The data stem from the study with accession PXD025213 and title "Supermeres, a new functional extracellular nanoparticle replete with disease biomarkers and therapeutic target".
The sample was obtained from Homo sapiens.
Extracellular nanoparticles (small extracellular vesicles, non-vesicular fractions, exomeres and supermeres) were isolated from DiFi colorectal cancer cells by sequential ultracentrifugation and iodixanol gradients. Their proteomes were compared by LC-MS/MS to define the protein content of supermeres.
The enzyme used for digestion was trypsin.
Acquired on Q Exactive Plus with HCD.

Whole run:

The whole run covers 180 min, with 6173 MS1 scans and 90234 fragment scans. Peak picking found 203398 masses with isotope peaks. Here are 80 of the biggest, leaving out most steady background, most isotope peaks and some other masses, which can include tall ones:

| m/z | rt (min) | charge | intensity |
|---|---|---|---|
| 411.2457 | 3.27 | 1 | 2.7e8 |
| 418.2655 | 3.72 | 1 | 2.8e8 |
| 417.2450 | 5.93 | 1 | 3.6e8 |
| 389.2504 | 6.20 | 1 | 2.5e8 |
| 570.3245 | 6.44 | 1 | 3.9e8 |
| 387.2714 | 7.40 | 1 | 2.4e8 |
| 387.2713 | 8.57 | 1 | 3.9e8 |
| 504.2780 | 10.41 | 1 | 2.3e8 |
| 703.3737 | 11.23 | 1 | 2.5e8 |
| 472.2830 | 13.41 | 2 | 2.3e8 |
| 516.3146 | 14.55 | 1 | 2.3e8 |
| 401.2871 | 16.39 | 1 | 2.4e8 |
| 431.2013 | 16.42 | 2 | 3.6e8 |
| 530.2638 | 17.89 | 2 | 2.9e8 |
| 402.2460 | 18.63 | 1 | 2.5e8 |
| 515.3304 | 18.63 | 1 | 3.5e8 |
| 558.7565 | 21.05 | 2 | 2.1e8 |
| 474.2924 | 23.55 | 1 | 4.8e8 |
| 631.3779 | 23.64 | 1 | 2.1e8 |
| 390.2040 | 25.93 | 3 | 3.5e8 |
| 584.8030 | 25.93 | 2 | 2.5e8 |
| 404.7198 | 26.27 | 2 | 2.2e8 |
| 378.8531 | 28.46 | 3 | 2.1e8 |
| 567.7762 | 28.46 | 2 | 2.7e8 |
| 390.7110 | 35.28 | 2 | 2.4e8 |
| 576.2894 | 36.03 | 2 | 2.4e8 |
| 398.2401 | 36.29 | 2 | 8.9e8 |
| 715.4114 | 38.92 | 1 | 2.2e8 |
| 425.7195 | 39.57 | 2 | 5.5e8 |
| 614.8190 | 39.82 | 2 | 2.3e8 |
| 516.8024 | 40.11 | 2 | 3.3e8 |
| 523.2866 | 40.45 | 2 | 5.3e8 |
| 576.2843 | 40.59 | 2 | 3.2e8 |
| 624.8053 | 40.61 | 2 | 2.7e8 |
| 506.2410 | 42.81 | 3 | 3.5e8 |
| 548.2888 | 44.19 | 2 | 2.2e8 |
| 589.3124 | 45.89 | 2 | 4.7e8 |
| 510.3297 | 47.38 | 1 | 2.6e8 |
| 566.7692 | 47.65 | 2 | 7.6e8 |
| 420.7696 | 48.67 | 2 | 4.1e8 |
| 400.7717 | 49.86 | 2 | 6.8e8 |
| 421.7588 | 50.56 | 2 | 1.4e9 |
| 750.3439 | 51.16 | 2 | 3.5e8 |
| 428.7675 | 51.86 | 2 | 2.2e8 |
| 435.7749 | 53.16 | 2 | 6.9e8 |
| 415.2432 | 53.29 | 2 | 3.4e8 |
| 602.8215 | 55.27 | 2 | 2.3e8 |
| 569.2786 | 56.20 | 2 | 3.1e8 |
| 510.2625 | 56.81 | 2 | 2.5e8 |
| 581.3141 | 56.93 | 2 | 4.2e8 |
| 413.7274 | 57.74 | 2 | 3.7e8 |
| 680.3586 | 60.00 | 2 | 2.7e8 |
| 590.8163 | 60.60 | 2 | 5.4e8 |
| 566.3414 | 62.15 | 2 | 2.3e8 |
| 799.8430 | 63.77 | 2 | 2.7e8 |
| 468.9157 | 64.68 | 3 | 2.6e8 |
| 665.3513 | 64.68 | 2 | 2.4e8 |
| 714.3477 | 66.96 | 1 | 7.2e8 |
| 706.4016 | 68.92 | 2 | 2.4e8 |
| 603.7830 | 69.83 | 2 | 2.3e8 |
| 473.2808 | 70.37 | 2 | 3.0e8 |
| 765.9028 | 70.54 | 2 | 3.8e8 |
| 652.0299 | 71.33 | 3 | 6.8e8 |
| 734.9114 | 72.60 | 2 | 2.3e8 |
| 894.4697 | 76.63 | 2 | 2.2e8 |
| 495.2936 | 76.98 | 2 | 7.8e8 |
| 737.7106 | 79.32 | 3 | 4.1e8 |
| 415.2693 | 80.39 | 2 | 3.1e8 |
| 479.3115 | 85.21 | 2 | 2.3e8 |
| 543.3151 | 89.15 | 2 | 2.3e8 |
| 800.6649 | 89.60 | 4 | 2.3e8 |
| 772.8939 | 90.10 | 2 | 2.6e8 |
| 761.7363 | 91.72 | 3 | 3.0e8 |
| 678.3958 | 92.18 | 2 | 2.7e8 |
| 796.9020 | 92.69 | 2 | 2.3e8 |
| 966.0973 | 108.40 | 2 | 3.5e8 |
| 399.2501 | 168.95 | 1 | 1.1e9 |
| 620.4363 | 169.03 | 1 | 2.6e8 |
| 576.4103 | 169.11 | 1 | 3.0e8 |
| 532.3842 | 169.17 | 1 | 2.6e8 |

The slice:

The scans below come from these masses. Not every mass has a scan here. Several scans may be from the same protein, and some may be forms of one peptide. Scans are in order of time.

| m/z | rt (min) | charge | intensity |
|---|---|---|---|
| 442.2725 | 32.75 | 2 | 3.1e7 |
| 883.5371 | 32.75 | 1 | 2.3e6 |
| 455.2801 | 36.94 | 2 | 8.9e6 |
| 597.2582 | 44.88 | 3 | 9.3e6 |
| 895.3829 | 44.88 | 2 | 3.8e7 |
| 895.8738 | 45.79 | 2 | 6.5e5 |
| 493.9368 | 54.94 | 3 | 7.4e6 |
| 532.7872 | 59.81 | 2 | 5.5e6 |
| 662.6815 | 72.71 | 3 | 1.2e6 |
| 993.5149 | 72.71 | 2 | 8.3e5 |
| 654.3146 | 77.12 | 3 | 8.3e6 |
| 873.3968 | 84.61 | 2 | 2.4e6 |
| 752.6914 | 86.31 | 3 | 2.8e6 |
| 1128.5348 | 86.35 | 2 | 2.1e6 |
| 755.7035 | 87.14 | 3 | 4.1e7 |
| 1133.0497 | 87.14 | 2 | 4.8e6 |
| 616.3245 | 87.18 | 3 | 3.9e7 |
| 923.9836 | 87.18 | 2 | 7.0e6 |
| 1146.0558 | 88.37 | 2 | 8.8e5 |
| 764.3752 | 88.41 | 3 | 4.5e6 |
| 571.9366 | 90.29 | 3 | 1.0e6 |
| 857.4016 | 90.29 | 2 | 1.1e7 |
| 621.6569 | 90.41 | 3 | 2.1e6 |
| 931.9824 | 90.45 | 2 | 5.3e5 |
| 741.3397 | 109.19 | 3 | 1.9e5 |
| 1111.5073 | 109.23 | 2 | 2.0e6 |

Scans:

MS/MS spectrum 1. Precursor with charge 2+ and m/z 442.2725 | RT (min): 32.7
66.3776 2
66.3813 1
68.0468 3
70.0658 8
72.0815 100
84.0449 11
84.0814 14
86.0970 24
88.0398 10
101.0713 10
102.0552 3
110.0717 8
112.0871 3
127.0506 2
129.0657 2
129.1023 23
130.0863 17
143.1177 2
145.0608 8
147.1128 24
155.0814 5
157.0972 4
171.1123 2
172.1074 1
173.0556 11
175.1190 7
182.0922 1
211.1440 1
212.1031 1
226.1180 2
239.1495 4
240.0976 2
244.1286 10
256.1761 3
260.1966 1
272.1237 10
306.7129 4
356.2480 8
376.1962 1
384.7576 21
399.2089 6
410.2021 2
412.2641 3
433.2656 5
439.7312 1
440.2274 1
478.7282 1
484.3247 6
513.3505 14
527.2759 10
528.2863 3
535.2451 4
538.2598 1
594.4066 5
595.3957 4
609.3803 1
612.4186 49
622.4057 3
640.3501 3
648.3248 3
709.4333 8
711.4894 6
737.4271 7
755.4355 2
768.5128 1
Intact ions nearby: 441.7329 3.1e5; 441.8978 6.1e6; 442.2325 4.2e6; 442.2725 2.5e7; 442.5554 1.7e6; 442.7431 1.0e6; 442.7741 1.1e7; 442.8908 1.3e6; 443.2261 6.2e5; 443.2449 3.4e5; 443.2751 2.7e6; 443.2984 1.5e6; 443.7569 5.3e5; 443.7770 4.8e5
Proposed sequence: DGVVRPLK [99%]
Assignments:
ion	m/z
y1+ +K	147.11
y2+ +L	260.20
y4+ +RP	513.35
y5+ +V	612.42
y5++	306.71
y6+ +V	711.49
y6++	356.25
y7+ +G	768.51
y7++	384.76
b2+ +DG	173.06
b3+ +V	272.12
b7+	737.43
y1-H2O+	129.10
y1-NH3+	130.09
y5-NH3+	595.40
a1+	88.04
a2+	145.06
a3+	244.13
a7+	709.43
parent-H2O++	433.27
internal GV	157.10
internal PL	211.14
internal VR	256.18
internal GVVR	412.26
immonium P	70.07
immonium V	72.08
immonium K-NH3	84.08
immonium L/I	86.10
immonium R-NH3	112.09

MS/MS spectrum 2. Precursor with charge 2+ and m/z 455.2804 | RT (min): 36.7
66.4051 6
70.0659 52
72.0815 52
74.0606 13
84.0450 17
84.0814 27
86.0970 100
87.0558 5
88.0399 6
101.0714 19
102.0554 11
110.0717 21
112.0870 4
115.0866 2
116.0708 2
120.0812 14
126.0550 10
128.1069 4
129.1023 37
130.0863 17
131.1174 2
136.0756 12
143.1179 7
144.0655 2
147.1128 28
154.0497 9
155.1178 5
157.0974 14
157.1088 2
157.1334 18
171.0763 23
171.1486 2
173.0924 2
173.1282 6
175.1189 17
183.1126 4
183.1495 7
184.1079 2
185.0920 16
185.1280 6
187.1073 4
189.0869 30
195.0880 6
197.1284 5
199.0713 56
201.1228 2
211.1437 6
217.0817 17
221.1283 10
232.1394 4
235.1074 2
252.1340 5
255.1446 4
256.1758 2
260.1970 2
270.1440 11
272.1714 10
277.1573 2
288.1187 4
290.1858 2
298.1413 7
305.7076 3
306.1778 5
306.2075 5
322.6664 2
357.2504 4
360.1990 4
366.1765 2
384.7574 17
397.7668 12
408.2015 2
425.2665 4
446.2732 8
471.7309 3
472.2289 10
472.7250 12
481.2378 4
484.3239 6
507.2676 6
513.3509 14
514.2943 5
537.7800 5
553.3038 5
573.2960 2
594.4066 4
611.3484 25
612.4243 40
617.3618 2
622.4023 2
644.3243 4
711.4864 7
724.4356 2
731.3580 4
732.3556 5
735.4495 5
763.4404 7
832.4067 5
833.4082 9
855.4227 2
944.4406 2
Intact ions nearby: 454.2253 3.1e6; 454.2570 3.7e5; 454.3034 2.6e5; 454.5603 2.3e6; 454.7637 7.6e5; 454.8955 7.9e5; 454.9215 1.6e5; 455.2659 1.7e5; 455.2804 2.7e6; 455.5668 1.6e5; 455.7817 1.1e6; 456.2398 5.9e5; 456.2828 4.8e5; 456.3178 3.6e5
Compared with scan 1, the neutral mass is about 26.02 Da heavier. Recurring here: that scan's y1+, y2+, y4+, y5+, y6+ and y7++. Moved by the same mass: scan 1's b2+ to 199.07, b3+ to 298.14, b7+ to 763.44.
Proposed sequence: [+26.0157]-DGVVRPLK [80%]; alternatively another sequence or form [20%]
Assignments:
ion	m/z
y1+ +K	147.11
y2+ +L	260.20
y3+ +P	357.25
y4+ +R	513.35
y5+ +V	612.42
y6+ +V	711.49
y7++ +G	384.76
b2+ +[+26.0157]-DG	199.07
b3+ +V	298.14
b5+ +VR	553.30
b5++	277.16
b7+ +PL	763.44
y1-H2O+	129.10
y1-NH3+	130.09
a2+	171.08
a3+	270.14
a7+	735.45
parent-H2O++	446.27
internal GV	157.10
internal PL-CO	183.15
internal PL	211.14
internal VR	256.18
immonium P	70.07
immonium V	72.08
immonium K-NH3	84.08
immonium L/I	86.10
immonium D	88.04
immonium R-NH3	112.09

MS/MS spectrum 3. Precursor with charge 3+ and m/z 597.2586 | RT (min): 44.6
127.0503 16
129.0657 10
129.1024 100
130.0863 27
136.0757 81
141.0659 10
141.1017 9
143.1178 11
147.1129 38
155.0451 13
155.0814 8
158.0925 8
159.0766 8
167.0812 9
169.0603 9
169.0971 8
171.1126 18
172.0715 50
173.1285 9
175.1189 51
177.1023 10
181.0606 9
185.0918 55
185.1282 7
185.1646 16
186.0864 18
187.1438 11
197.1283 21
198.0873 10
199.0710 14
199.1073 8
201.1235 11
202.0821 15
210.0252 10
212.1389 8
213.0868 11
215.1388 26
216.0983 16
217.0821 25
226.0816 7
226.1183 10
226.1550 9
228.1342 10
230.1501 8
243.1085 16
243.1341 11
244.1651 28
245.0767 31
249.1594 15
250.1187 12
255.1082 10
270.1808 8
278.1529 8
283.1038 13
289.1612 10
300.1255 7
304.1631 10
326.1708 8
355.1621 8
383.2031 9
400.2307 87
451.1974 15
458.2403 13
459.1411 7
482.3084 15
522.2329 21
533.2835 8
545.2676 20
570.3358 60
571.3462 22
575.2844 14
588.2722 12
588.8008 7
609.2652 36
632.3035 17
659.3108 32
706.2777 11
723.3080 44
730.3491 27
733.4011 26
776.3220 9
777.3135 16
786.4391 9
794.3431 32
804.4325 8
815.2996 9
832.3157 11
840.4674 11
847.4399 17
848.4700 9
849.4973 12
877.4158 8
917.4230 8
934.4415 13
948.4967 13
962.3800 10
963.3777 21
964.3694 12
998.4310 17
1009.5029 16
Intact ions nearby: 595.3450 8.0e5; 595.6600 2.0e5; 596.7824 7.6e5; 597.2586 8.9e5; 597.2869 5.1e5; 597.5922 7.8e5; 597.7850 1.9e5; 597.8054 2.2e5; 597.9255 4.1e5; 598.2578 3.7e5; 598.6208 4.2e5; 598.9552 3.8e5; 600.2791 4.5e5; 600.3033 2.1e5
Proposed sequence: GNAGQSNYGFANSAM[+15.9949]ER [99%]
Assignments:
ion	m/z
y1+ +R	175.12
y2+ +E	304.16
y3+ +M[+15.9949]	451.20
y4+ +A	522.23
y5+ +S	609.27
y6+ +N	723.31
y7+ +A	794.34
y9+ +GF	998.43
b2+ +GN	172.07
b3+ +A	243.11
y1-NH3+	158.09
y5-CH4SO+	545.27
y6-CH4SO+	659.31
y6-NH3+	706.28
y7-CH4SO+	730.35
y7-NH3+	777.31
y8-CH4SO+	877.42
y9-CH4SO+	934.44
b2-NH3+	155.05
b3-NH3+	226.08
b4-NH3+	283.10
b9-NH3+	832.32
immonium Y	136.08
Probable co-eluting peptide: DETNYGIPQR, charge 2, m/z 596.78; its peaks: b2+ 245.08, y3+ 400.23, y5+ 570.34, y6+ 733.40, y7+ 847.44

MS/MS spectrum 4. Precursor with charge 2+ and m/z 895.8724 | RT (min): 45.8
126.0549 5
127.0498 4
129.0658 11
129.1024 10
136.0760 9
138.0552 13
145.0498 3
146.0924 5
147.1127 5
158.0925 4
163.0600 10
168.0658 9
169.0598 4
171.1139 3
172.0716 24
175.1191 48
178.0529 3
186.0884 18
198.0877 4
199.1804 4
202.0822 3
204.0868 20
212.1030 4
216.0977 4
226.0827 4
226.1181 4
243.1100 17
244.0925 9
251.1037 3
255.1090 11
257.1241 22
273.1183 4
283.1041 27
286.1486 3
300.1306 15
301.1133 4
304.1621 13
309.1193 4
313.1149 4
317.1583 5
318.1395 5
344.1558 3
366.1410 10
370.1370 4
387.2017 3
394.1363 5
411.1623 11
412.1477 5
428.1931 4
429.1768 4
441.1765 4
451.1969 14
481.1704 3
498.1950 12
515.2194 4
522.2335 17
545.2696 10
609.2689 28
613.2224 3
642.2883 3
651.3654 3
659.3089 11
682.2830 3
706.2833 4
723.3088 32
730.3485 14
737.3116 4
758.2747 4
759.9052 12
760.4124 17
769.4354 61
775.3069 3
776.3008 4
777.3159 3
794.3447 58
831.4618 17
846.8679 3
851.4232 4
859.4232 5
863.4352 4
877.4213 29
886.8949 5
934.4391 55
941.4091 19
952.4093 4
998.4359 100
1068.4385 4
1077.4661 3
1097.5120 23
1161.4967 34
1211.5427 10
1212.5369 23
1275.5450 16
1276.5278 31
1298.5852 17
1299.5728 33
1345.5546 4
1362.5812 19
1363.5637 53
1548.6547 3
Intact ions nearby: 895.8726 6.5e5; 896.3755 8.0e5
Relative to scan 3, the neutral mass is about 0.98 Da heavier. Recurring here: scan 3's y1+, y2+, y3+, y4+, y5+, y6+, y7+ and y9+.
Proposed sequence: GNAGQSN[+0.9840]YGFANSAM[+15.9949]ER [85%]; alternatively GNAGQ[+0.9840]SNYGFANSAM[+15.9949]ER [10%]
The fragments leave the site open.
Assignments, taking the likeliest candidate:
ion	m/z
y1+ +R	175.12
y2+ +E	304.16
y3+ +M[+15.9949]	451.20
y4+ +A	522.23
y5+ +S	609.27
y6+ +N	723.31
y7+ +A	794.34
y8+ +F	941.41
y9+ +G	998.44
y10+ +Y	1161.50
y11+ +N[+0.9840]	1276.53
y12+ +S	1363.56
y12++	682.28
b2+ +GN	172.07
b3+ +A	243.11
b4+ +G	300.13
b5+ +Q	428.19
b6+ +S	515.22
b11+	1068.44
y1-NH3+	158.09
y2-H2O+	286.15
y3-CH4SO+	387.20
y5-CH4SO+	545.27
y6-CH4SO+	659.31
y6-NH3+	706.28
y7-CH4SO+	730.35
y7-NH3+	777.32
y8-CH4SO+	877.42
y9-CH4SO+	934.44
y12-H2O+	1345.55
y13-H2O++	737.31
b3-NH3+	226.08
b4-NH3+	283.10
b5-NH3+	411.16
b6-NH3+	498.20
b7-NH3+	613.22
b8-H2O+	775.31
internal AG	129.07
internal NA	186.09
internal QS-H2O	198.09
internal NS	202.08
internal QS	216.10
internal GQS-H2O	255.11
internal AGQ	257.12
internal GQS	273.12
internal AGQS	344.16
immonium Y	136.08

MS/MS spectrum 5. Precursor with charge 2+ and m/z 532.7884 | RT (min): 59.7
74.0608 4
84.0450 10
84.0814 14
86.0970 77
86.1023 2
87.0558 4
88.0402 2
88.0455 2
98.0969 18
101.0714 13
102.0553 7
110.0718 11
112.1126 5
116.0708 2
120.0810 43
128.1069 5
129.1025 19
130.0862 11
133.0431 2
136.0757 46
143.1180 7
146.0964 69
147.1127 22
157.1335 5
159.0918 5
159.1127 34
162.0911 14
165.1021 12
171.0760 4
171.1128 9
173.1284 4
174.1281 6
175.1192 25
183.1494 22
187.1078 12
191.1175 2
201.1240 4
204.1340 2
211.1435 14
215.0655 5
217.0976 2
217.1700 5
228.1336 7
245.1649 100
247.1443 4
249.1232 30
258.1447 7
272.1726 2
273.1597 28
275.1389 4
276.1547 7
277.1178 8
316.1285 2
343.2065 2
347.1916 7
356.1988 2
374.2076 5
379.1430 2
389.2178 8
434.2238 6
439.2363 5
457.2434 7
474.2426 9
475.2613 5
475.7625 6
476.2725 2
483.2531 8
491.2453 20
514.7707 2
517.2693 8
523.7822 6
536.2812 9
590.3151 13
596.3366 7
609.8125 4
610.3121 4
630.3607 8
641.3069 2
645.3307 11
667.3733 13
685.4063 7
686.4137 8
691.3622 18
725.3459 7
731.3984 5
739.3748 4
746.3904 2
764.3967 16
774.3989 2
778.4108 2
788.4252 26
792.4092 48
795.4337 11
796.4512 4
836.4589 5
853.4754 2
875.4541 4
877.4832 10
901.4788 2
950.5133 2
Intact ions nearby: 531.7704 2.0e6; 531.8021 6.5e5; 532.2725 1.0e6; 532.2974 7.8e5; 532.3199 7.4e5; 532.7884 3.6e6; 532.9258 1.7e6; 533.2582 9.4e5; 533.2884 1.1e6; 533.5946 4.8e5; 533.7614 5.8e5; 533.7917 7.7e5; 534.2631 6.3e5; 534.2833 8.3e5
Proposed sequence: [+26.0157]-VFTTVGSAEK [80%]; alternatively another sequence or form [20%]
Assignments:
ion	m/z
y1+ +K	147.11
y2+ +E	276.15
y3+ +A	347.19
y4+ +S	434.22
y5+ +G	491.25
y6+ +V	590.32
y7+ +T	691.36
y8+ +T	792.41
b2+ +[+26.0157]-VF	273.16
b3+ +T	374.21
y1-H2O+	129.10
y1-NH3+	130.09
y2-H2O+	258.14
y8-H2O+	774.40
b3-H2O+	356.20
b4-H2O+	457.24
a1+	98.10
a2+	245.16
parent-H2O++	523.78
immonium T	74.06
immonium E-H2O	84.05
immonium K-NH3	84.08
immonium E	102.06
immonium F	120.08

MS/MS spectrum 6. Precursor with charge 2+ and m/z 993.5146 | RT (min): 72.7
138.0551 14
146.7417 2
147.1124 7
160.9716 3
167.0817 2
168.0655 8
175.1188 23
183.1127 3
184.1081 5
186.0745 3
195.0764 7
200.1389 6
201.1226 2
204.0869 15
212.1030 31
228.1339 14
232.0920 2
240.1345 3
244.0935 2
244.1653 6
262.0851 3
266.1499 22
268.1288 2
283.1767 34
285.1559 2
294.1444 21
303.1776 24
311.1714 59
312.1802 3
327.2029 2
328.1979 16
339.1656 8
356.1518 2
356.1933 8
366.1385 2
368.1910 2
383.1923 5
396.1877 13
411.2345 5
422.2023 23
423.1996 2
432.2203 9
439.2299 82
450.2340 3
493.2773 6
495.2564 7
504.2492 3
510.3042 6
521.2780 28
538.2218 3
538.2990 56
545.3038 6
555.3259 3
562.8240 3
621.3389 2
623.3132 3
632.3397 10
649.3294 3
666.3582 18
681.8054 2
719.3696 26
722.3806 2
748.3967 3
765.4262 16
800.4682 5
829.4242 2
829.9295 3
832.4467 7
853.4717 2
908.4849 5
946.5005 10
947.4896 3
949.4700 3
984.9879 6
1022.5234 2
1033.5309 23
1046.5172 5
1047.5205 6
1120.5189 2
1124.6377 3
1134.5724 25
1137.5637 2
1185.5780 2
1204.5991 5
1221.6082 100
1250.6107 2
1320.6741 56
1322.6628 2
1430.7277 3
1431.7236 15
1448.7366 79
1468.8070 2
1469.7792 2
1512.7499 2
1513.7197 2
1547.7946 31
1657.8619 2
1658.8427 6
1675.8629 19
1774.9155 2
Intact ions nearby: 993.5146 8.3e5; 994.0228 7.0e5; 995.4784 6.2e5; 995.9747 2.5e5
Proposed sequence: [+26.0157]-QGVQVQVSTSNISSLEGAR [85%]; alternatively another sequence or form [15%]
Assignments:
ion	m/z
y1+ +R	175.12
y3+ +GA	303.18
y4+ +E	432.22
y5+ +L	545.30
y6+ +S	632.34
y7+ +S	719.37
y8+ +I	832.45
y9+ +N	946.50
y10+ +S	1033.53
y11+ +T	1134.57
y12+ +S	1221.61
y13+ +V	1320.67
y14+ +Q	1448.74
y15+ +V	1547.79
y16+ +Q	1675.86
y17+ +V	1774.92
b2+ +[+26.0157]-QG	212.10
b3+ +V	311.17
b4+ +Q	439.23
b5+ +V	538.30
b6+ +Q	666.36
b7+ +V	765.43
y14-H2O+	1430.73
y16-H2O+	1657.86
y16-NH3+	1658.84
y16-H2O++	829.42
b2-NH3+	195.08
b3-NH3+	294.14
b4-NH3+	422.20
b6-NH3+	649.33
b7-NH3+	748.40
b10-H2O+	1022.52
b11-NH3+	1137.56
a2+	184.11
a3+	283.18
a4+	411.23
a5+	510.30
internal IS-H2O	183.11
internal VQ-CO	200.14
internal IS	201.12
internal VQ	228.13
internal GVQ	285.16
internal VQV	327.20
internal QVQ	356.19
y16-H2O++ isotope	829.93

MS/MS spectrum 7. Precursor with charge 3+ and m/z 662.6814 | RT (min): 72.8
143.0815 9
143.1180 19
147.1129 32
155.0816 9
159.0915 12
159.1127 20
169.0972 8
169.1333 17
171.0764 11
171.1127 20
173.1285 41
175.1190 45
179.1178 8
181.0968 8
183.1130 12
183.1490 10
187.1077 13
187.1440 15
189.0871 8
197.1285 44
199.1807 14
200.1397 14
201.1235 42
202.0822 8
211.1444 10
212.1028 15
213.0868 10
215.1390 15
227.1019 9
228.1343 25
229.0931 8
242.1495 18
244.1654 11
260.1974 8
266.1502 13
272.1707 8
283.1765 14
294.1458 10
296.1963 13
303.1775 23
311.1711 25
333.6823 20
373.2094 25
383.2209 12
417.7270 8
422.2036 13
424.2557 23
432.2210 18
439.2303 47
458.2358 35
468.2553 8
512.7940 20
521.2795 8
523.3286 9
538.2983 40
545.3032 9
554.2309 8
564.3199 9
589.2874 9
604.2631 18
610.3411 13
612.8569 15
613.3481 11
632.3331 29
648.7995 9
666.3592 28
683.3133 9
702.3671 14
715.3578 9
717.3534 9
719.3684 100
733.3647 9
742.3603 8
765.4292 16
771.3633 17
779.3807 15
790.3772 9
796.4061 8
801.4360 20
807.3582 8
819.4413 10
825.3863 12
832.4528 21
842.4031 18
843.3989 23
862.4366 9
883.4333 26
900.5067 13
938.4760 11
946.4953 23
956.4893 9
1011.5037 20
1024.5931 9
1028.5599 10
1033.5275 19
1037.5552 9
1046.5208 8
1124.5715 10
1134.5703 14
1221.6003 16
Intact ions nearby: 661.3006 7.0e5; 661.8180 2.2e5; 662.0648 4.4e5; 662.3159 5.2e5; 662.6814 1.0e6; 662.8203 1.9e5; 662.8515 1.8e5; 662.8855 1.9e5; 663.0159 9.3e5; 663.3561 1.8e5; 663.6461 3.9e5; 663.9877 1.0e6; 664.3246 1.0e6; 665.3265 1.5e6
The same neutral mass as scan 6, at another charge and at about the same time. Recurring here: scan 6's y5+, y6+, y7+, y8+, y9+, y10+, y11+ and y12+.
Proposed sequence: [+26.0157]-QGVQVQVSTSNISSLEGAR [90%]
Assignments:
ion	m/z
y1+ +R	175.12
y3+ +GA	303.18
y4+ +E	432.22
y5+ +L	545.30
y6+ +S	632.33
y7+ +S	719.37
y8+ +I	832.45
y9+ +N	946.50
y10+ +S	1033.53
y11+ +T	1134.57
y12+ +S	1221.60
b1+ +[+26.0157]-Q	155.08
b2+ +G	212.10
b3+ +V	311.17
b4+ +Q	439.23
b5+ +V	538.30
b6+ +Q	666.36
b7+ +V	765.43
b3-NH3+	294.15
b4-NH3+	422.20
a3+	283.18

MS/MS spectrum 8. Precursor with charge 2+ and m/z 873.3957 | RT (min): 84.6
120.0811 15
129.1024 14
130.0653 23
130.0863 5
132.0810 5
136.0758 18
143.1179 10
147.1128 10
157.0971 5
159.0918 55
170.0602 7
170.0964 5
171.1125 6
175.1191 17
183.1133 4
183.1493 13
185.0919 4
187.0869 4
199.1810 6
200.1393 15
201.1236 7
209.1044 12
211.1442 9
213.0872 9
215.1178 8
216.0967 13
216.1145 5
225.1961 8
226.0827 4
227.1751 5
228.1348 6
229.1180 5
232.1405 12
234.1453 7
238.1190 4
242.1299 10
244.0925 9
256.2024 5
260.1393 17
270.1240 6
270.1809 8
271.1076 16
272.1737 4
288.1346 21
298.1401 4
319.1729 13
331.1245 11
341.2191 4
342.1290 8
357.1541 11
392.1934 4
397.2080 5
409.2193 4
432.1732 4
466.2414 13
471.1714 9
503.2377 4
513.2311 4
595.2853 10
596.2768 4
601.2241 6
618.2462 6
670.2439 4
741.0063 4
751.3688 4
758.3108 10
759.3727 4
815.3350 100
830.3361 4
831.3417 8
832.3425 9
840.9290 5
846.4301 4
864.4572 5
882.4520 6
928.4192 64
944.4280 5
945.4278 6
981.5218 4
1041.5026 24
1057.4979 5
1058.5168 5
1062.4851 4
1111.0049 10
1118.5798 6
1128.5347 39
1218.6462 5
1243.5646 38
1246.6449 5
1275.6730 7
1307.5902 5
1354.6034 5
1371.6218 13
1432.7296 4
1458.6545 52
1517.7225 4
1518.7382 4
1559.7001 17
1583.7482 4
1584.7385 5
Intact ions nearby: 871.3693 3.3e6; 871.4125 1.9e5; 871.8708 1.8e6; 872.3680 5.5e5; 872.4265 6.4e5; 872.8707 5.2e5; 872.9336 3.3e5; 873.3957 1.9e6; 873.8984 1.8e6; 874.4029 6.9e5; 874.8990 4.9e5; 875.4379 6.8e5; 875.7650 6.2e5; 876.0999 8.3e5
Proposed sequence: WTSQDSLLGM[+31.9898]EFSGR [90%]
Assignments:
ion	m/z
y1+ +R	175.12
y2+ +G	232.14
y3+ +S	319.17
y4+ +F	466.24
y5+ +E	595.29
y6+ +M[+31.9898]	758.31
y7+ +G	815.34
y8+ +L	928.42
y9+ +L	1041.50
y10+ +S	1128.53
y11+ +D	1243.56
y12+ +Q	1371.62
y13+ +S	1458.65
y14+ +T	1559.70
b2+ +WT	288.13
b5+ +SQD	618.25
y12-NH3+	1354.60
b2-H2O+	270.12
b3-H2O+	357.15
b5-NH3+	601.22
a2+	260.14
internal LG-CO	143.12
internal LG	171.11
internal SL-H2O	183.11
internal LL-CO	199.18
internal SL	201.12
internal SQ	216.10
internal LL	227.18
internal QD	244.09
internal SQD	331.12
internal TSQD	432.17
immonium F	120.08
immonium W	159.09

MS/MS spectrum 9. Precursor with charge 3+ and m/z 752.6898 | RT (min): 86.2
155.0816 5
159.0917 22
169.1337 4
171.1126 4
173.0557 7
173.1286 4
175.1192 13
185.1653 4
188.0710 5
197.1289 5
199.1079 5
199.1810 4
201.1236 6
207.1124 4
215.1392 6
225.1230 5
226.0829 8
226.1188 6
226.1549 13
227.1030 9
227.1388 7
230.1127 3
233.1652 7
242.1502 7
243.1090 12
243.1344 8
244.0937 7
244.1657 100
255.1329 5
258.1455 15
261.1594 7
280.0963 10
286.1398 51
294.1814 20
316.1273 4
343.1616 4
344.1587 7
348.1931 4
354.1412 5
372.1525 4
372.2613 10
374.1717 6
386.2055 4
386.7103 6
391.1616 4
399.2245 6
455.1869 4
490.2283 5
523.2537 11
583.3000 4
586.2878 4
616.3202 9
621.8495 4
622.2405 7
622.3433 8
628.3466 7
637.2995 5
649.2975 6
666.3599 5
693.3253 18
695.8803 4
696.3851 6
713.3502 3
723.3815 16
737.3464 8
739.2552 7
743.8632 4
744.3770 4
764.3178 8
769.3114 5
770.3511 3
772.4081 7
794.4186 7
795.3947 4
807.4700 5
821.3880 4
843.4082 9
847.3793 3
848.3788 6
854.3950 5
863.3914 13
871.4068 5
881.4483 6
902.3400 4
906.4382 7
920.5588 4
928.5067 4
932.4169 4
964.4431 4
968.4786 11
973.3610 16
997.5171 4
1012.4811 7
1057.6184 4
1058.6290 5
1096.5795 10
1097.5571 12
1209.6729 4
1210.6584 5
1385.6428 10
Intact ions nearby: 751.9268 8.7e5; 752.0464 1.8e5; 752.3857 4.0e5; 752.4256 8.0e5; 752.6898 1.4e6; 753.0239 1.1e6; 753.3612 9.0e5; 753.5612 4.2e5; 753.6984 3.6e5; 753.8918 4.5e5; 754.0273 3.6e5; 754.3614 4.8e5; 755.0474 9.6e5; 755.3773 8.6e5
Proposed sequence: DGLLENQTPEFFQDVC[+47.9847]KPK [90%]
Assignments:
ion	m/z
y2+ +PK	244.17
y3+ +K	372.26
y4+ +C[+47.9847]	523.25
y6+ +DV	737.35
y8+ +FQ	1012.48
y11+ +PEF	1385.64
y11++	693.33
b2+ +DG	173.06
b3+ +L	286.14
b4+ +L	399.22
y2-H2O+	226.15
y2-NH3+	227.14
y7-NH3+	848.38
b8-NH3+	854.40
a3+	258.15
internal QDV	343.16
internal NQT	344.16
internal ENQ-H2O	354.14
internal ENQ	372.15
internal PEF	374.17
internal FQD	391.16
internal FQDV	490.23
internal PEFFQ	649.30

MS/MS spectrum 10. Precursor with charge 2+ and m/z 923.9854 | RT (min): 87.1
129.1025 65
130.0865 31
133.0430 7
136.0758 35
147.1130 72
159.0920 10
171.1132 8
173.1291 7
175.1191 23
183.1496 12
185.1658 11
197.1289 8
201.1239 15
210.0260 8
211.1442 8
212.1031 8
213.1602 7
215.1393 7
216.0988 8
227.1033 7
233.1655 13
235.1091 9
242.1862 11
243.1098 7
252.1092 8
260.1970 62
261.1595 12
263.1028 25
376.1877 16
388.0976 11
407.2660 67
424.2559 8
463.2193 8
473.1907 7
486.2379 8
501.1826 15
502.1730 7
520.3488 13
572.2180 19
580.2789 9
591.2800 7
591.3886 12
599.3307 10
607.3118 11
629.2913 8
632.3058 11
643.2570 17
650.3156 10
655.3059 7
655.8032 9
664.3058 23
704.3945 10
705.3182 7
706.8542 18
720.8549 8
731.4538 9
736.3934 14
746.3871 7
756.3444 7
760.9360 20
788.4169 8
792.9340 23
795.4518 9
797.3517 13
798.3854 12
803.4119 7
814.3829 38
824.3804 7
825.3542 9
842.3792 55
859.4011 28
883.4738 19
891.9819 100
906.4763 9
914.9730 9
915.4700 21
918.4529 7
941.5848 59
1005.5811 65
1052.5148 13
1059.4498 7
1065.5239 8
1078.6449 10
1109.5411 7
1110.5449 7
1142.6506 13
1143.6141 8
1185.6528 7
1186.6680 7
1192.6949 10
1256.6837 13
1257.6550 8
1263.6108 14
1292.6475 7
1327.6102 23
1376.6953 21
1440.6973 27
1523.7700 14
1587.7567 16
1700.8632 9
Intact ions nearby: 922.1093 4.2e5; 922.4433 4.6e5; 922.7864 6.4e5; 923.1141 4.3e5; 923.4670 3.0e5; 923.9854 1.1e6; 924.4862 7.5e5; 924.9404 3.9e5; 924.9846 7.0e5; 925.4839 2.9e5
Proposed sequence: FDLSQNHPLGM[+15.9949]AIFLK [99%]
Assignments:
ion	m/z
y1+ +K	147.11
y2+ +L	260.20
y3+ +F	407.27
y4+ +I	520.35
y5+ +A	591.39
y7+ +GM[+15.9949]	795.45
y9+ +PL	1005.58
y10+ +H	1142.65
y11+ +N	1256.68
y13++ +SQ	736.39
y14++ +L	792.93
b2+ +FD	263.10
b3+ +L	376.19
b4+ +S	463.22
b5+ +Q	591.28
b6+ +N	705.32
b7+ +H	842.38
b9+ +PL	1052.51
b10+ +G	1109.54
b12+ +M[+15.9949]A	1327.61
b12++	664.31
b13+ +I	1440.70
b13++	720.85
b14+ +F	1587.76
b15+ +L	1700.86
y1-H2O+	129.10
y1-NH3+	130.09
y2-H2O+	242.19
y9-CH4SO+	941.58
y10-CH4SO+	1078.64
y13-CH4SO++	704.39
y14-CH4SO++	760.94
b7-H2O+	824.38
b7-NH3+	825.35
b12-CH4SO+	1263.61
b12-H2O++	655.31
b12-NH3++	655.80
b13-CH4SO+	1376.70
b14-CH4SO+	1523.77
a2+	235.11
a7+	814.38
parent-CH4SO++	891.98
parent-H2O++	914.97
parent-NH3++	915.47
internal LG	171.11
internal LS-CO	173.13
internal PL-CO	183.15
internal LS	201.12
internal PL	211.14
internal SQ	216.10
internal IF-CO	233.17
internal QN	243.11
internal NH	252.11
internal IF	261.16
internal PLGM[+15.9949]A	486.24
b10+ isotope	1110.54

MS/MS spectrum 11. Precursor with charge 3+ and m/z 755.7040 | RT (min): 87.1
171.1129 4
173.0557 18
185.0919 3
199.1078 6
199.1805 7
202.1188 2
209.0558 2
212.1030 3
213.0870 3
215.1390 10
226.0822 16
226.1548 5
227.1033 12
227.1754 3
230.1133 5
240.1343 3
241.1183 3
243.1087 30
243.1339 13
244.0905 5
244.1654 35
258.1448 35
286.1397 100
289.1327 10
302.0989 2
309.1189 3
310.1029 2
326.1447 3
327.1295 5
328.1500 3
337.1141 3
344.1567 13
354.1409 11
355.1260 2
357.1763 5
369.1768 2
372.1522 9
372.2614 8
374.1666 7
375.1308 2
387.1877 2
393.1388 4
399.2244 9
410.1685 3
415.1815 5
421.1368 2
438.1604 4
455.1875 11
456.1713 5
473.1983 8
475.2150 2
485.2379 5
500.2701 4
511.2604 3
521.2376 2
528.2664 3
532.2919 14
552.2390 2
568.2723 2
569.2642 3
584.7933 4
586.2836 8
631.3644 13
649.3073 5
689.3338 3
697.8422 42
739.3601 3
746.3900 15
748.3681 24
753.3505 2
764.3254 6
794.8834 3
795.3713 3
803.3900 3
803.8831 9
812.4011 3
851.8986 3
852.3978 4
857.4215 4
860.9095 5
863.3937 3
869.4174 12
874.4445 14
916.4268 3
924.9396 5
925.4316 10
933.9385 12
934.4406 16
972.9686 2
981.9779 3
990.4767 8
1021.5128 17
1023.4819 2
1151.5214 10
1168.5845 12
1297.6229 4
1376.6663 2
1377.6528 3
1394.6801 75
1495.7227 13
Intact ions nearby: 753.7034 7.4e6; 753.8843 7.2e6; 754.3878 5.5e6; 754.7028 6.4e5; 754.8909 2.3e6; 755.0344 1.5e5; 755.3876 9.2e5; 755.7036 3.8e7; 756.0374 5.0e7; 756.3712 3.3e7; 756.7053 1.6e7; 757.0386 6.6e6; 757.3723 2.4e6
Relative to scan 9, the neutral mass is about 9.04 Da heavier. Shared peaks include scan 9's b2+, b3+, b4+, y2+ and y3+. Shifted by that mass, divided by the ion's charge: that scan's y4+ to 532.29, y6+ to 746.39, y8+ to 1021.51, y11+ to 1394.68, y11++ to 697.84.
Proposed sequence: DGLLENQTPEFFQDVC[+57.0215]KPK [99%]
Assignments:
ion	m/z
y2+ +PK	244.17
y3+ +K	372.26
y4+ +C[+57.0215]	532.29
y5+ +V	631.36
y6+ +D	746.39
y7+ +Q	874.44
y8+ +F	1021.51
y8++	511.26
y9+ +F	1168.58
y9++	584.79
y10+ +E	1297.62
y11+ +P	1394.68
y11++	697.84
y12+ +T	1495.72
y12++	748.37
y13++ +Q	812.40
y14++ +N	869.42
y15++ +E	933.94
y16++ +L	990.48
b2+ +DG	173.06
b3+ +L	286.14
b4+ +L	399.22
b5+ +E	528.27
y2-H2O+	226.15
y7-NH3+	857.42
y11-H2O+	1376.67
y11-NH3+	1377.65
y11-NH3++	689.33
y12-H2O++	739.36
y13-H2O++	803.39
y13-NH3++	803.88
y14-NH3++	860.91
y15-H2O++	924.94
y15-NH3++	925.43
a3+	258.14
a5+	500.27
internal GL	171.11
internal TP	199.11
internal LL-CO	199.18
internal QT-CO	202.12
internal QT-H2O	212.10
internal LE-CO	215.14
internal EN-H2O	226.08
internal PE	227.10
internal LL	227.18
internal QT	230.11
internal NQ	243.11
internal LE	243.13
internal EN	244.09
internal C[+57.0215]K	289.13
internal NQT-H2O	326.14
internal TPE	328.15
internal NQT	344.16
internal ENQ-H2O	354.14
internal LEN	357.18
internal ENQ	372.15
internal DVC[+57.0215]	375.13
internal ENQT	473.20
internal TPEF	475.22
internal LENQ	485.24
internal PEFF	521.24
internal PEFFQD	764.33
y15++ isotope	934.44

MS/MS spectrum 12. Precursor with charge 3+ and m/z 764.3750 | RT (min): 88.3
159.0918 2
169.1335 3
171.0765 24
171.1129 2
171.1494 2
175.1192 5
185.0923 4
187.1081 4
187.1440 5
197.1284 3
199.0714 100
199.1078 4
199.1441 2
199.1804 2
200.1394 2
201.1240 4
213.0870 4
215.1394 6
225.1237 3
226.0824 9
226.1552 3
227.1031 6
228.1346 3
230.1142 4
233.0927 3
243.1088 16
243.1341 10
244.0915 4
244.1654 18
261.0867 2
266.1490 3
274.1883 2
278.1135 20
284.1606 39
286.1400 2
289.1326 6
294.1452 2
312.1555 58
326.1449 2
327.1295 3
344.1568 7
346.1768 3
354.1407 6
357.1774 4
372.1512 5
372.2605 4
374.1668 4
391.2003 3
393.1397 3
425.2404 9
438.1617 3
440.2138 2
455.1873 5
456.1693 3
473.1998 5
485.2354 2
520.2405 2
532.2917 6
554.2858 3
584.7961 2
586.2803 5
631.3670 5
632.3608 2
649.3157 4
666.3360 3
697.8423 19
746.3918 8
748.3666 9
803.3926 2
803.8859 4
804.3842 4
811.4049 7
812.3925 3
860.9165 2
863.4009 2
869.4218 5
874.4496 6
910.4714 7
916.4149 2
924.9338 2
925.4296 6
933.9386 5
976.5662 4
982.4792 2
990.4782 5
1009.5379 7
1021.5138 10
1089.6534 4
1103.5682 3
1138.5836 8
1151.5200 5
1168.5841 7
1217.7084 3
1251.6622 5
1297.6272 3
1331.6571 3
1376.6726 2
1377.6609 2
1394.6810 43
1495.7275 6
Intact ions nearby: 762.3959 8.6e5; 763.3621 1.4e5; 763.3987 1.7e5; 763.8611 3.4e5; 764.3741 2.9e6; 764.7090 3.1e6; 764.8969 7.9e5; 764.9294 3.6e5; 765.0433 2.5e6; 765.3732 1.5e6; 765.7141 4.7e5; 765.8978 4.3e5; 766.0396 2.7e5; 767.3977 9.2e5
Against scan 11, this peptide measures about 26.01 Da heavier. The peaks in common include that scan's y11+, y11++, y12+, y12++, y13++, y14++, y15++ and y16++. Moved by the same mass: scan 11's b2+ to 199.07, b3+ to 312.16, b4+ to 425.24, b5+ to 554.29.
Proposed sequence: [+26.0157]-DGLLENQTPEFFQDVC[+57.0215]KPK [90%]
Assignments:
ion	m/z
y2+ +PK	244.17
y3+ +K	372.26
y4+ +C[+57.0215]	532.29
y6+ +DV	746.39
y7+ +Q	874.45
y8+ +F	1021.51
y9+ +F	1168.58
y9++	584.80
y10+ +E	1297.63
y10++	649.32
y11+ +P	1394.68
y11++	697.84
y12+ +T	1495.73
y12++	748.37
y13++ +Q	812.39
y14++ +N	869.42
y15++ +E	933.94
y16++ +L	990.48
b2+ +[+26.0157]-DG	199.07
b3+ +L	312.16
b4+ +L	425.24
b5+ +E	554.29
y2-H2O+	226.16
y11-H2O+	1376.67
y11-NH3+	1377.66
y13-H2O++	803.39
y13-NH3++	803.89
y15-H2O++	924.93
y15-NH3++	925.43
b3-H2O+	294.15
a2+	171.08
a3+	284.16
internal GL	171.11
internal TP	199.11
internal LE-CO	215.14
internal LE-H2O	225.12
internal EN-H2O	226.08
internal PE	227.10
internal QT	230.11
internal NQ	243.11
internal LE	243.13
internal EN	244.09
internal C[+57.0215]K	289.13
internal NQT-H2O	326.14
internal NQT	344.16
internal ENQ-H2O	354.14
internal LEN	357.18
internal ENQ	372.15
internal ENQT	473.20
internal LENQ	485.24
y13-NH3++ isotope	804.38

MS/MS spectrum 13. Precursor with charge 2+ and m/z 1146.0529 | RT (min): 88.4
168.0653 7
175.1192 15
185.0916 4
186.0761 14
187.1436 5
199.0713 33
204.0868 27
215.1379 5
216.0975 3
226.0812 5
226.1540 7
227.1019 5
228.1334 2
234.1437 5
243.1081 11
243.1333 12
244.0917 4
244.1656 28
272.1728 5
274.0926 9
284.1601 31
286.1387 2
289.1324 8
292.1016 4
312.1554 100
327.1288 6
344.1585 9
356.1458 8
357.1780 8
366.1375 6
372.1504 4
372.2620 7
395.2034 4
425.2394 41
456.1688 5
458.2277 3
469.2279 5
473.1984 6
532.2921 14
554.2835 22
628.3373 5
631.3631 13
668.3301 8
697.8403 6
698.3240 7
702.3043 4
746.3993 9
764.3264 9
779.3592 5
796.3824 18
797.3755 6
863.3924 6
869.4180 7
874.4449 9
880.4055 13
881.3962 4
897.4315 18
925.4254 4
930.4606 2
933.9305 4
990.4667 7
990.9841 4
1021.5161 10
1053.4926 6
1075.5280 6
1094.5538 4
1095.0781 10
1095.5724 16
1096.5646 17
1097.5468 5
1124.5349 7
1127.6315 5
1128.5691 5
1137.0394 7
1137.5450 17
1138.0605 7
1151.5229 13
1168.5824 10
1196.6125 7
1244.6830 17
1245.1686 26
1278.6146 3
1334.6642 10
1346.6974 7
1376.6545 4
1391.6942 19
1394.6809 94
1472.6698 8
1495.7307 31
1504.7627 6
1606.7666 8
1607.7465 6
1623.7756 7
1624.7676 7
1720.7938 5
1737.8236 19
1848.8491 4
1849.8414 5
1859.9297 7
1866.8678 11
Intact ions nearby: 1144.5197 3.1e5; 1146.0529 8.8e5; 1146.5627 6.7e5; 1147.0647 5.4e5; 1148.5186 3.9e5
The same neutral mass as scan 12, at another charge and at about the same time. Shared peaks include scan 12's y8+, y9+, y11+, y11++, y12+, y14++, y15++ and y16++.
Proposed sequence: [+26.0157]-DGLLENQTPEFFQDVC[+57.0215]KPK [90%]
Assignments:
ion	m/z
y2+ +PK	244.17
y3+ +K	372.26
y4+ +C[+57.0215]	532.29
y5+ +V	631.36
y7+ +QD	874.44
y8+ +F	1021.52
y9+ +F	1168.58
y11+ +PE	1394.68
y11++	697.84
y12+ +T	1495.73
y13+ +Q	1623.78
y14+ +N	1737.82
y14++	869.42
y15+ +E	1866.87
y15++	933.93
y16++ +L	990.47
y18++ +GL	1075.53
b2+ +[+26.0157]-DG	199.07
b3+ +L	312.16
b4+ +L	425.24
b5+ +E	554.28
b6+ +N	668.33
b7+ +Q	796.38
b8+ +T	897.43
y2-H2O+	226.15
y11-H2O+	1376.65
y13-NH3+	1606.77
y14-NH3+	1720.79
y15-H2O+	1848.85
y15-NH3+	1849.84
y15-NH3++	925.43
b7-NH3+	779.36
b8-NH3+	880.41
a3+	284.16
parent-H2O++	1137.04
parent-NH3++	1137.55
internal LE-CO	215.14
internal EN-CO	216.10
internal EN-H2O	226.08
internal PE	227.10
internal NQ	243.11
internal LE	243.13
internal EN	244.09
internal C[+57.0215]K	289.13
internal NQT	344.16
internal LEN	357.18
internal ENQ	372.15
internal ENQT	473.20
internal PEFFQD	764.33
y13+ isotope	1624.77

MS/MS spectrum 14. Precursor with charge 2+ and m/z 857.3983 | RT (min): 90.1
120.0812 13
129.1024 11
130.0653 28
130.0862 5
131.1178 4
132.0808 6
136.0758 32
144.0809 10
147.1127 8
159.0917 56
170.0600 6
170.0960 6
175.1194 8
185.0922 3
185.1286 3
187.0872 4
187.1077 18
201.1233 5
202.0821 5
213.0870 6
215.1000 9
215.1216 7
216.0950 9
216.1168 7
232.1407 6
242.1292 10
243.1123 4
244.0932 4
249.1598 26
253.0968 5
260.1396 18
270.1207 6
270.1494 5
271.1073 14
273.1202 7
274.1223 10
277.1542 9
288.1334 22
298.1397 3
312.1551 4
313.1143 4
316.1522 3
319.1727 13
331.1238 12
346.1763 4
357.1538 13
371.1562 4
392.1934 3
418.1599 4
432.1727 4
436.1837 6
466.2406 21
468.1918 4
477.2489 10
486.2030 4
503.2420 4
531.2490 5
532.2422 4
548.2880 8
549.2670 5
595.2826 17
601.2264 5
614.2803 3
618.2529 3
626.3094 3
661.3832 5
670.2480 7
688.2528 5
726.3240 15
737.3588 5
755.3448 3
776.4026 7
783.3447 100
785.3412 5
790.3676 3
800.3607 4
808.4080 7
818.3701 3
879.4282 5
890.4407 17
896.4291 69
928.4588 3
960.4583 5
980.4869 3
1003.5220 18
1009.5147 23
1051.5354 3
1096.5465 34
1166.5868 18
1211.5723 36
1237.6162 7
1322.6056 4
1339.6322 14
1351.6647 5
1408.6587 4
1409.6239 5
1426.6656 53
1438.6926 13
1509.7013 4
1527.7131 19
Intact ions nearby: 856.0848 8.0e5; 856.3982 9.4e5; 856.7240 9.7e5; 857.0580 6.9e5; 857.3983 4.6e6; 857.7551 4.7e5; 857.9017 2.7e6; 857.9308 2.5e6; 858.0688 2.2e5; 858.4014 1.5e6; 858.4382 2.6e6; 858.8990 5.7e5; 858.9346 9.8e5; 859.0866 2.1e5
Compared with scan 8, this peptide measures about 31.99 Da lighter. The peaks in common include that scan's b2+, b5+, y1+, y2+, y3+, y4+ and y5+. Shifted by that mass: scan 8's y6+ to 726.32, y7+ to 783.34, y8+ to 896.43, y9+ to 1009.51, y10+ to 1096.55.
Proposed sequence: WTSQDSLLGMEFSGR [99%]
Assignments:
ion	m/z
y1+ +R	175.12
y2+ +G	232.14
y3+ +S	319.17
y4+ +F	466.24
y5+ +E	595.28
y6+ +M	726.32
y7+ +G	783.34
y8+ +L	896.43
y9+ +L	1009.51
y10+ +S	1096.55
y11+ +D	1211.57
y12+ +Q	1339.63
y13+ +S	1426.67
y14+ +T	1527.71
b2+ +WT	288.13
b5+ +SQD	618.25
b7+ +SL	818.37
y12-NH3+	1322.61
y13-H2O+	1408.66
y14-H2O+	1509.70
b2-H2O+	270.12
b3-H2O+	357.15
b4-NH3+	486.20
b5-NH3+	601.23
b6-NH3+	688.25
b7-H2O+	800.36
a2+	260.14
internal SL	201.12
internal QD	244.09
internal DSL-H2O	298.14
internal SQD-H2O	313.11
internal DSL	316.15
internal SQD	331.12
internal SQDS	418.16
internal TSQD	432.17
immonium F	120.08
immonium W	159.09
Probable co-eluting peptide: LYSNAYLNDLAGC[+57.0215]IK, charge 2, m/z 857.93; its peaks: y1+ 147.11, b2+ 277.15, y4+ 477.25, y5+ 548.29, b5+ 549.27, y7+ 776.40, y8+ 890.44, y9+ 1003.52, y10+ 1166.59, y12+ 1351.66, y13+ 1438.69

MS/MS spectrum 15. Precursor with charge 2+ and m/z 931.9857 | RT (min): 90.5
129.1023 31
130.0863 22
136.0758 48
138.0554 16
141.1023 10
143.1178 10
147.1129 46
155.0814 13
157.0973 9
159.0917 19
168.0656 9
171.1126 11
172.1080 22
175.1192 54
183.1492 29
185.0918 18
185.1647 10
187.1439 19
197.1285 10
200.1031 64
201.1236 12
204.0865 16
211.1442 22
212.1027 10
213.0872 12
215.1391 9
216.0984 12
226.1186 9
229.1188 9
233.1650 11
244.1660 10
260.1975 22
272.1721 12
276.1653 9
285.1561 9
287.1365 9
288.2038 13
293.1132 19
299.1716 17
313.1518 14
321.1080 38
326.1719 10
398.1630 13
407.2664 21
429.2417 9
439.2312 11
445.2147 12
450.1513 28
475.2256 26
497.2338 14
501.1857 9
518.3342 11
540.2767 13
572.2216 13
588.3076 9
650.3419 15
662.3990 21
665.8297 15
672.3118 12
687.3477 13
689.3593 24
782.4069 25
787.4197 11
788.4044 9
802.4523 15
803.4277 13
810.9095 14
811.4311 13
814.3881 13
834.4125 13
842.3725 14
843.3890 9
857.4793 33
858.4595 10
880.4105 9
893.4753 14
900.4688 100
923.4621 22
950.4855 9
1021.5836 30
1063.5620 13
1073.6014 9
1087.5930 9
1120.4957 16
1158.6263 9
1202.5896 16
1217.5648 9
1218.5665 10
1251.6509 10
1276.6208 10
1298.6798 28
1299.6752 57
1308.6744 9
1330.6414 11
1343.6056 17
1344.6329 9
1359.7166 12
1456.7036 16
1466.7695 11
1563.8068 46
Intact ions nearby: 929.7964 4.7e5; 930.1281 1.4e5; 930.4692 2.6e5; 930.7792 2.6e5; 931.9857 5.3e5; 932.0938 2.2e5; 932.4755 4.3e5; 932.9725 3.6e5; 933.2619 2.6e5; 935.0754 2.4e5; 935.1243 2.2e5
Compared with scan 10, the neutral mass is about 16.00 Da heavier. Recurring here: that scan's b7+, y1+, y2+ and y3+. Shifted by that mass, divided by the ion's charge: that scan's b12+ to 1343.61, b12++ to 672.31, b13+ to 1456.70, y9+ to 1021.58, y10+ to 1158.63.
Proposed sequence: FDLSQNHPLGM[+31.9898]AIFLK [85%]; alternatively another sequence or form [15%]
Assignments:
ion	m/z
y1+ +K	147.11
y2+ +L	260.20
y3+ +F	407.27
y7+	811.43
y9+ +PL	1021.58
y10+ +H	1158.63
y15++	858.46
b7+	842.37
b12+	1343.61
b12++	672.31
b13+ +I	1456.70
y1-H2O+	129.10
y1-NH3+	130.09
b4-H2O+	445.21
a7+	814.39
parent-NH3++	923.46

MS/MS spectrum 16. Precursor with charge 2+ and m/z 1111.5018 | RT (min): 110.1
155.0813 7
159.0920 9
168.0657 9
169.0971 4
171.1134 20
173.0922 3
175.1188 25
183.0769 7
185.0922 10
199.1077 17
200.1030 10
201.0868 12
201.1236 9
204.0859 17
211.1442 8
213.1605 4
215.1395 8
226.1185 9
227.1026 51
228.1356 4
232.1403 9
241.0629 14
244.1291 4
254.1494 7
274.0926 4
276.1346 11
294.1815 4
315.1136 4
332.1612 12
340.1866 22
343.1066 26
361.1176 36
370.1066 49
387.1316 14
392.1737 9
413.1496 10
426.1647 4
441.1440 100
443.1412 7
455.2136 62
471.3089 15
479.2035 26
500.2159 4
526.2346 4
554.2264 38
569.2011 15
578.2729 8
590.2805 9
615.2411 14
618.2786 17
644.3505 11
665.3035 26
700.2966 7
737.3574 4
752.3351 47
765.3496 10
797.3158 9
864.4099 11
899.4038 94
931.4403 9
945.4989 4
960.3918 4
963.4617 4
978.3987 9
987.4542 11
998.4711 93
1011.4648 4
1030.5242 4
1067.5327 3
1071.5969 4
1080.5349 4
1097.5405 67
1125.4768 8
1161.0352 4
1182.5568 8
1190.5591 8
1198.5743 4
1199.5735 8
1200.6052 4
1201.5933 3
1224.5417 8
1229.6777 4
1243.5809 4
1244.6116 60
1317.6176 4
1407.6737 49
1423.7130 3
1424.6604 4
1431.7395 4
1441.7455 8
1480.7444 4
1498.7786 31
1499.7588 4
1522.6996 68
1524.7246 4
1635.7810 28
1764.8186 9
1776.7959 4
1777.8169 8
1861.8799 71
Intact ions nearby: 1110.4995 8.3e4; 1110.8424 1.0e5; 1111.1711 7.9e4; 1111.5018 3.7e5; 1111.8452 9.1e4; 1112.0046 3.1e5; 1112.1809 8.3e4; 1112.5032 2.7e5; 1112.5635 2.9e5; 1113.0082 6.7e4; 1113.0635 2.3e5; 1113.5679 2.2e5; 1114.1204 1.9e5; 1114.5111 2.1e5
Proposed sequence: EAC[+57.0215]PELDYFVVFSSVSC[+57.0215]GR [99%]
Assignments:
ion	m/z
y1+ +R	175.12
y2+ +G	232.14
y3+ +C[+57.0215]	392.17
y4+ +S	479.20
y5+ +V	578.27
y6+ +S	665.30
y7+ +S	752.34
y8+ +F	899.40
y9+ +V	998.47
y10+ +V	1097.54
y11+ +F	1244.61
y12+ +Y	1407.67
y13+ +D	1522.70
y14+ +L	1635.78
y15+ +E	1764.82
y16+ +P	1861.88
y16++	931.44
y17++ +C[+57.0215]	1011.46
b2+ +EA	201.09
b3+ +C[+57.0215]	361.12
b6+ +PEL	700.30
b2-H2O+	183.08
b3-H2O+	343.11
b5-H2O+	569.20
b7-H2O+	797.32
a2+	173.09
internal PE-CO	199.11
internal PE	227.10
internal PEL	340.19
internal C[+57.0215]PE	387.13
internal DYF	426.16
internal PELD	455.21
internal C[+57.0215]PEL	500.22
internal PELDY	618.28
internal PELDYF	765.35

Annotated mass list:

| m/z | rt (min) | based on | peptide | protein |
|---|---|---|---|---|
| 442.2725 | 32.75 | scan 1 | DGVVRPLK | FASN |
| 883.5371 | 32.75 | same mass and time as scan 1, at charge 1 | DGVVRPLK | FASN |
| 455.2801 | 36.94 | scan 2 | [+26.0157]-DGVVRPLK (uncertain) | FASN, if the peptide is right |
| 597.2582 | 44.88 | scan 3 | GNAGQSNYGFANSAM[+15.9949]ER | FASN |
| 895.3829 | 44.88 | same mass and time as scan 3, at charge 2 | GNAGQSNYGFANSAM[+15.9949]ER | FASN |
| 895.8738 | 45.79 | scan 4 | GNAGQSN[+0.9840]YGFANSAM[+15.9949]ER (site uncertain) | FASN |
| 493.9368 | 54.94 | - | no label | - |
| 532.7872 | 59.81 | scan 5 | [+26.0157]-VFTTVGSAEK (uncertain) | FASN, if the peptide is right |
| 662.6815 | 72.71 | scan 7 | [+26.0157]-QGVQVQVSTSNISSLEGAR | FASN |
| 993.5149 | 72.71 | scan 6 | [+26.0157]-QGVQVQVSTSNISSLEGAR | FASN |
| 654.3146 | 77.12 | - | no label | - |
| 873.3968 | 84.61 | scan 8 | WTSQDSLLGM[+31.9898]EFSGR | FASN |
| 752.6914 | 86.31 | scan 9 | DGLLENQTPEFFQDVC[+47.9847]KPK | FASN |
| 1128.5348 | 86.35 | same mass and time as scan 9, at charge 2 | DGLLENQTPEFFQDVC[+47.9847]KPK | FASN |
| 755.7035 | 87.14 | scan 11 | DGLLENQTPEFFQDVC[+57.0215]KPK | FASN |
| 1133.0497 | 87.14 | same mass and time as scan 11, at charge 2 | DGLLENQTPEFFQDVC[+57.0215]KPK | FASN |
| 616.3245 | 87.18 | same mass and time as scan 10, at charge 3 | FDLSQNHPLGM[+15.9949]AIFLK | FASN |
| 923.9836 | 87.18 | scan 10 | FDLSQNHPLGM[+15.9949]AIFLK | FASN |
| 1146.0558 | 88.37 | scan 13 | [+26.0157]-DGLLENQTPEFFQDVC[+57.0215]KPK | FASN |
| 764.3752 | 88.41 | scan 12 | [+26.0157]-DGLLENQTPEFFQDVC[+57.0215]KPK | FASN |
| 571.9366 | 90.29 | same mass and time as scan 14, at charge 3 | WTSQDSLLGMEFSGR | FASN |
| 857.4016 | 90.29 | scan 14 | WTSQDSLLGMEFSGR | FASN |
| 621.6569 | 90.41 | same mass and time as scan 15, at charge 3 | FDLSQNHPLGM[+31.9898]AIFLK | FASN |
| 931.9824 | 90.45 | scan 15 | FDLSQNHPLGM[+31.9898]AIFLK | FASN |
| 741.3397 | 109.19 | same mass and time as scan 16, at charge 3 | EAC[+57.0215]PELDYFVVFSSVSC[+57.0215]GR | FASN |
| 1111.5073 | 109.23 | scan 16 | EAC[+57.0215]PELDYFVVFSSVSC[+57.0215]GR | FASN |

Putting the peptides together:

- Scans 1, 3, 4, 6, 7, 8, 9, 10, 11, 12, 13, 14, 15 and 16: 7 peptides of Fatty acid synthase (FASN, P49327). These scans cover residues 1592-1606, 1772-1787, 1820-1827, 1935-1953, 1977-1995 and 2008-2043 of its 2511 residues. Scans 2 and 5 may belong here too.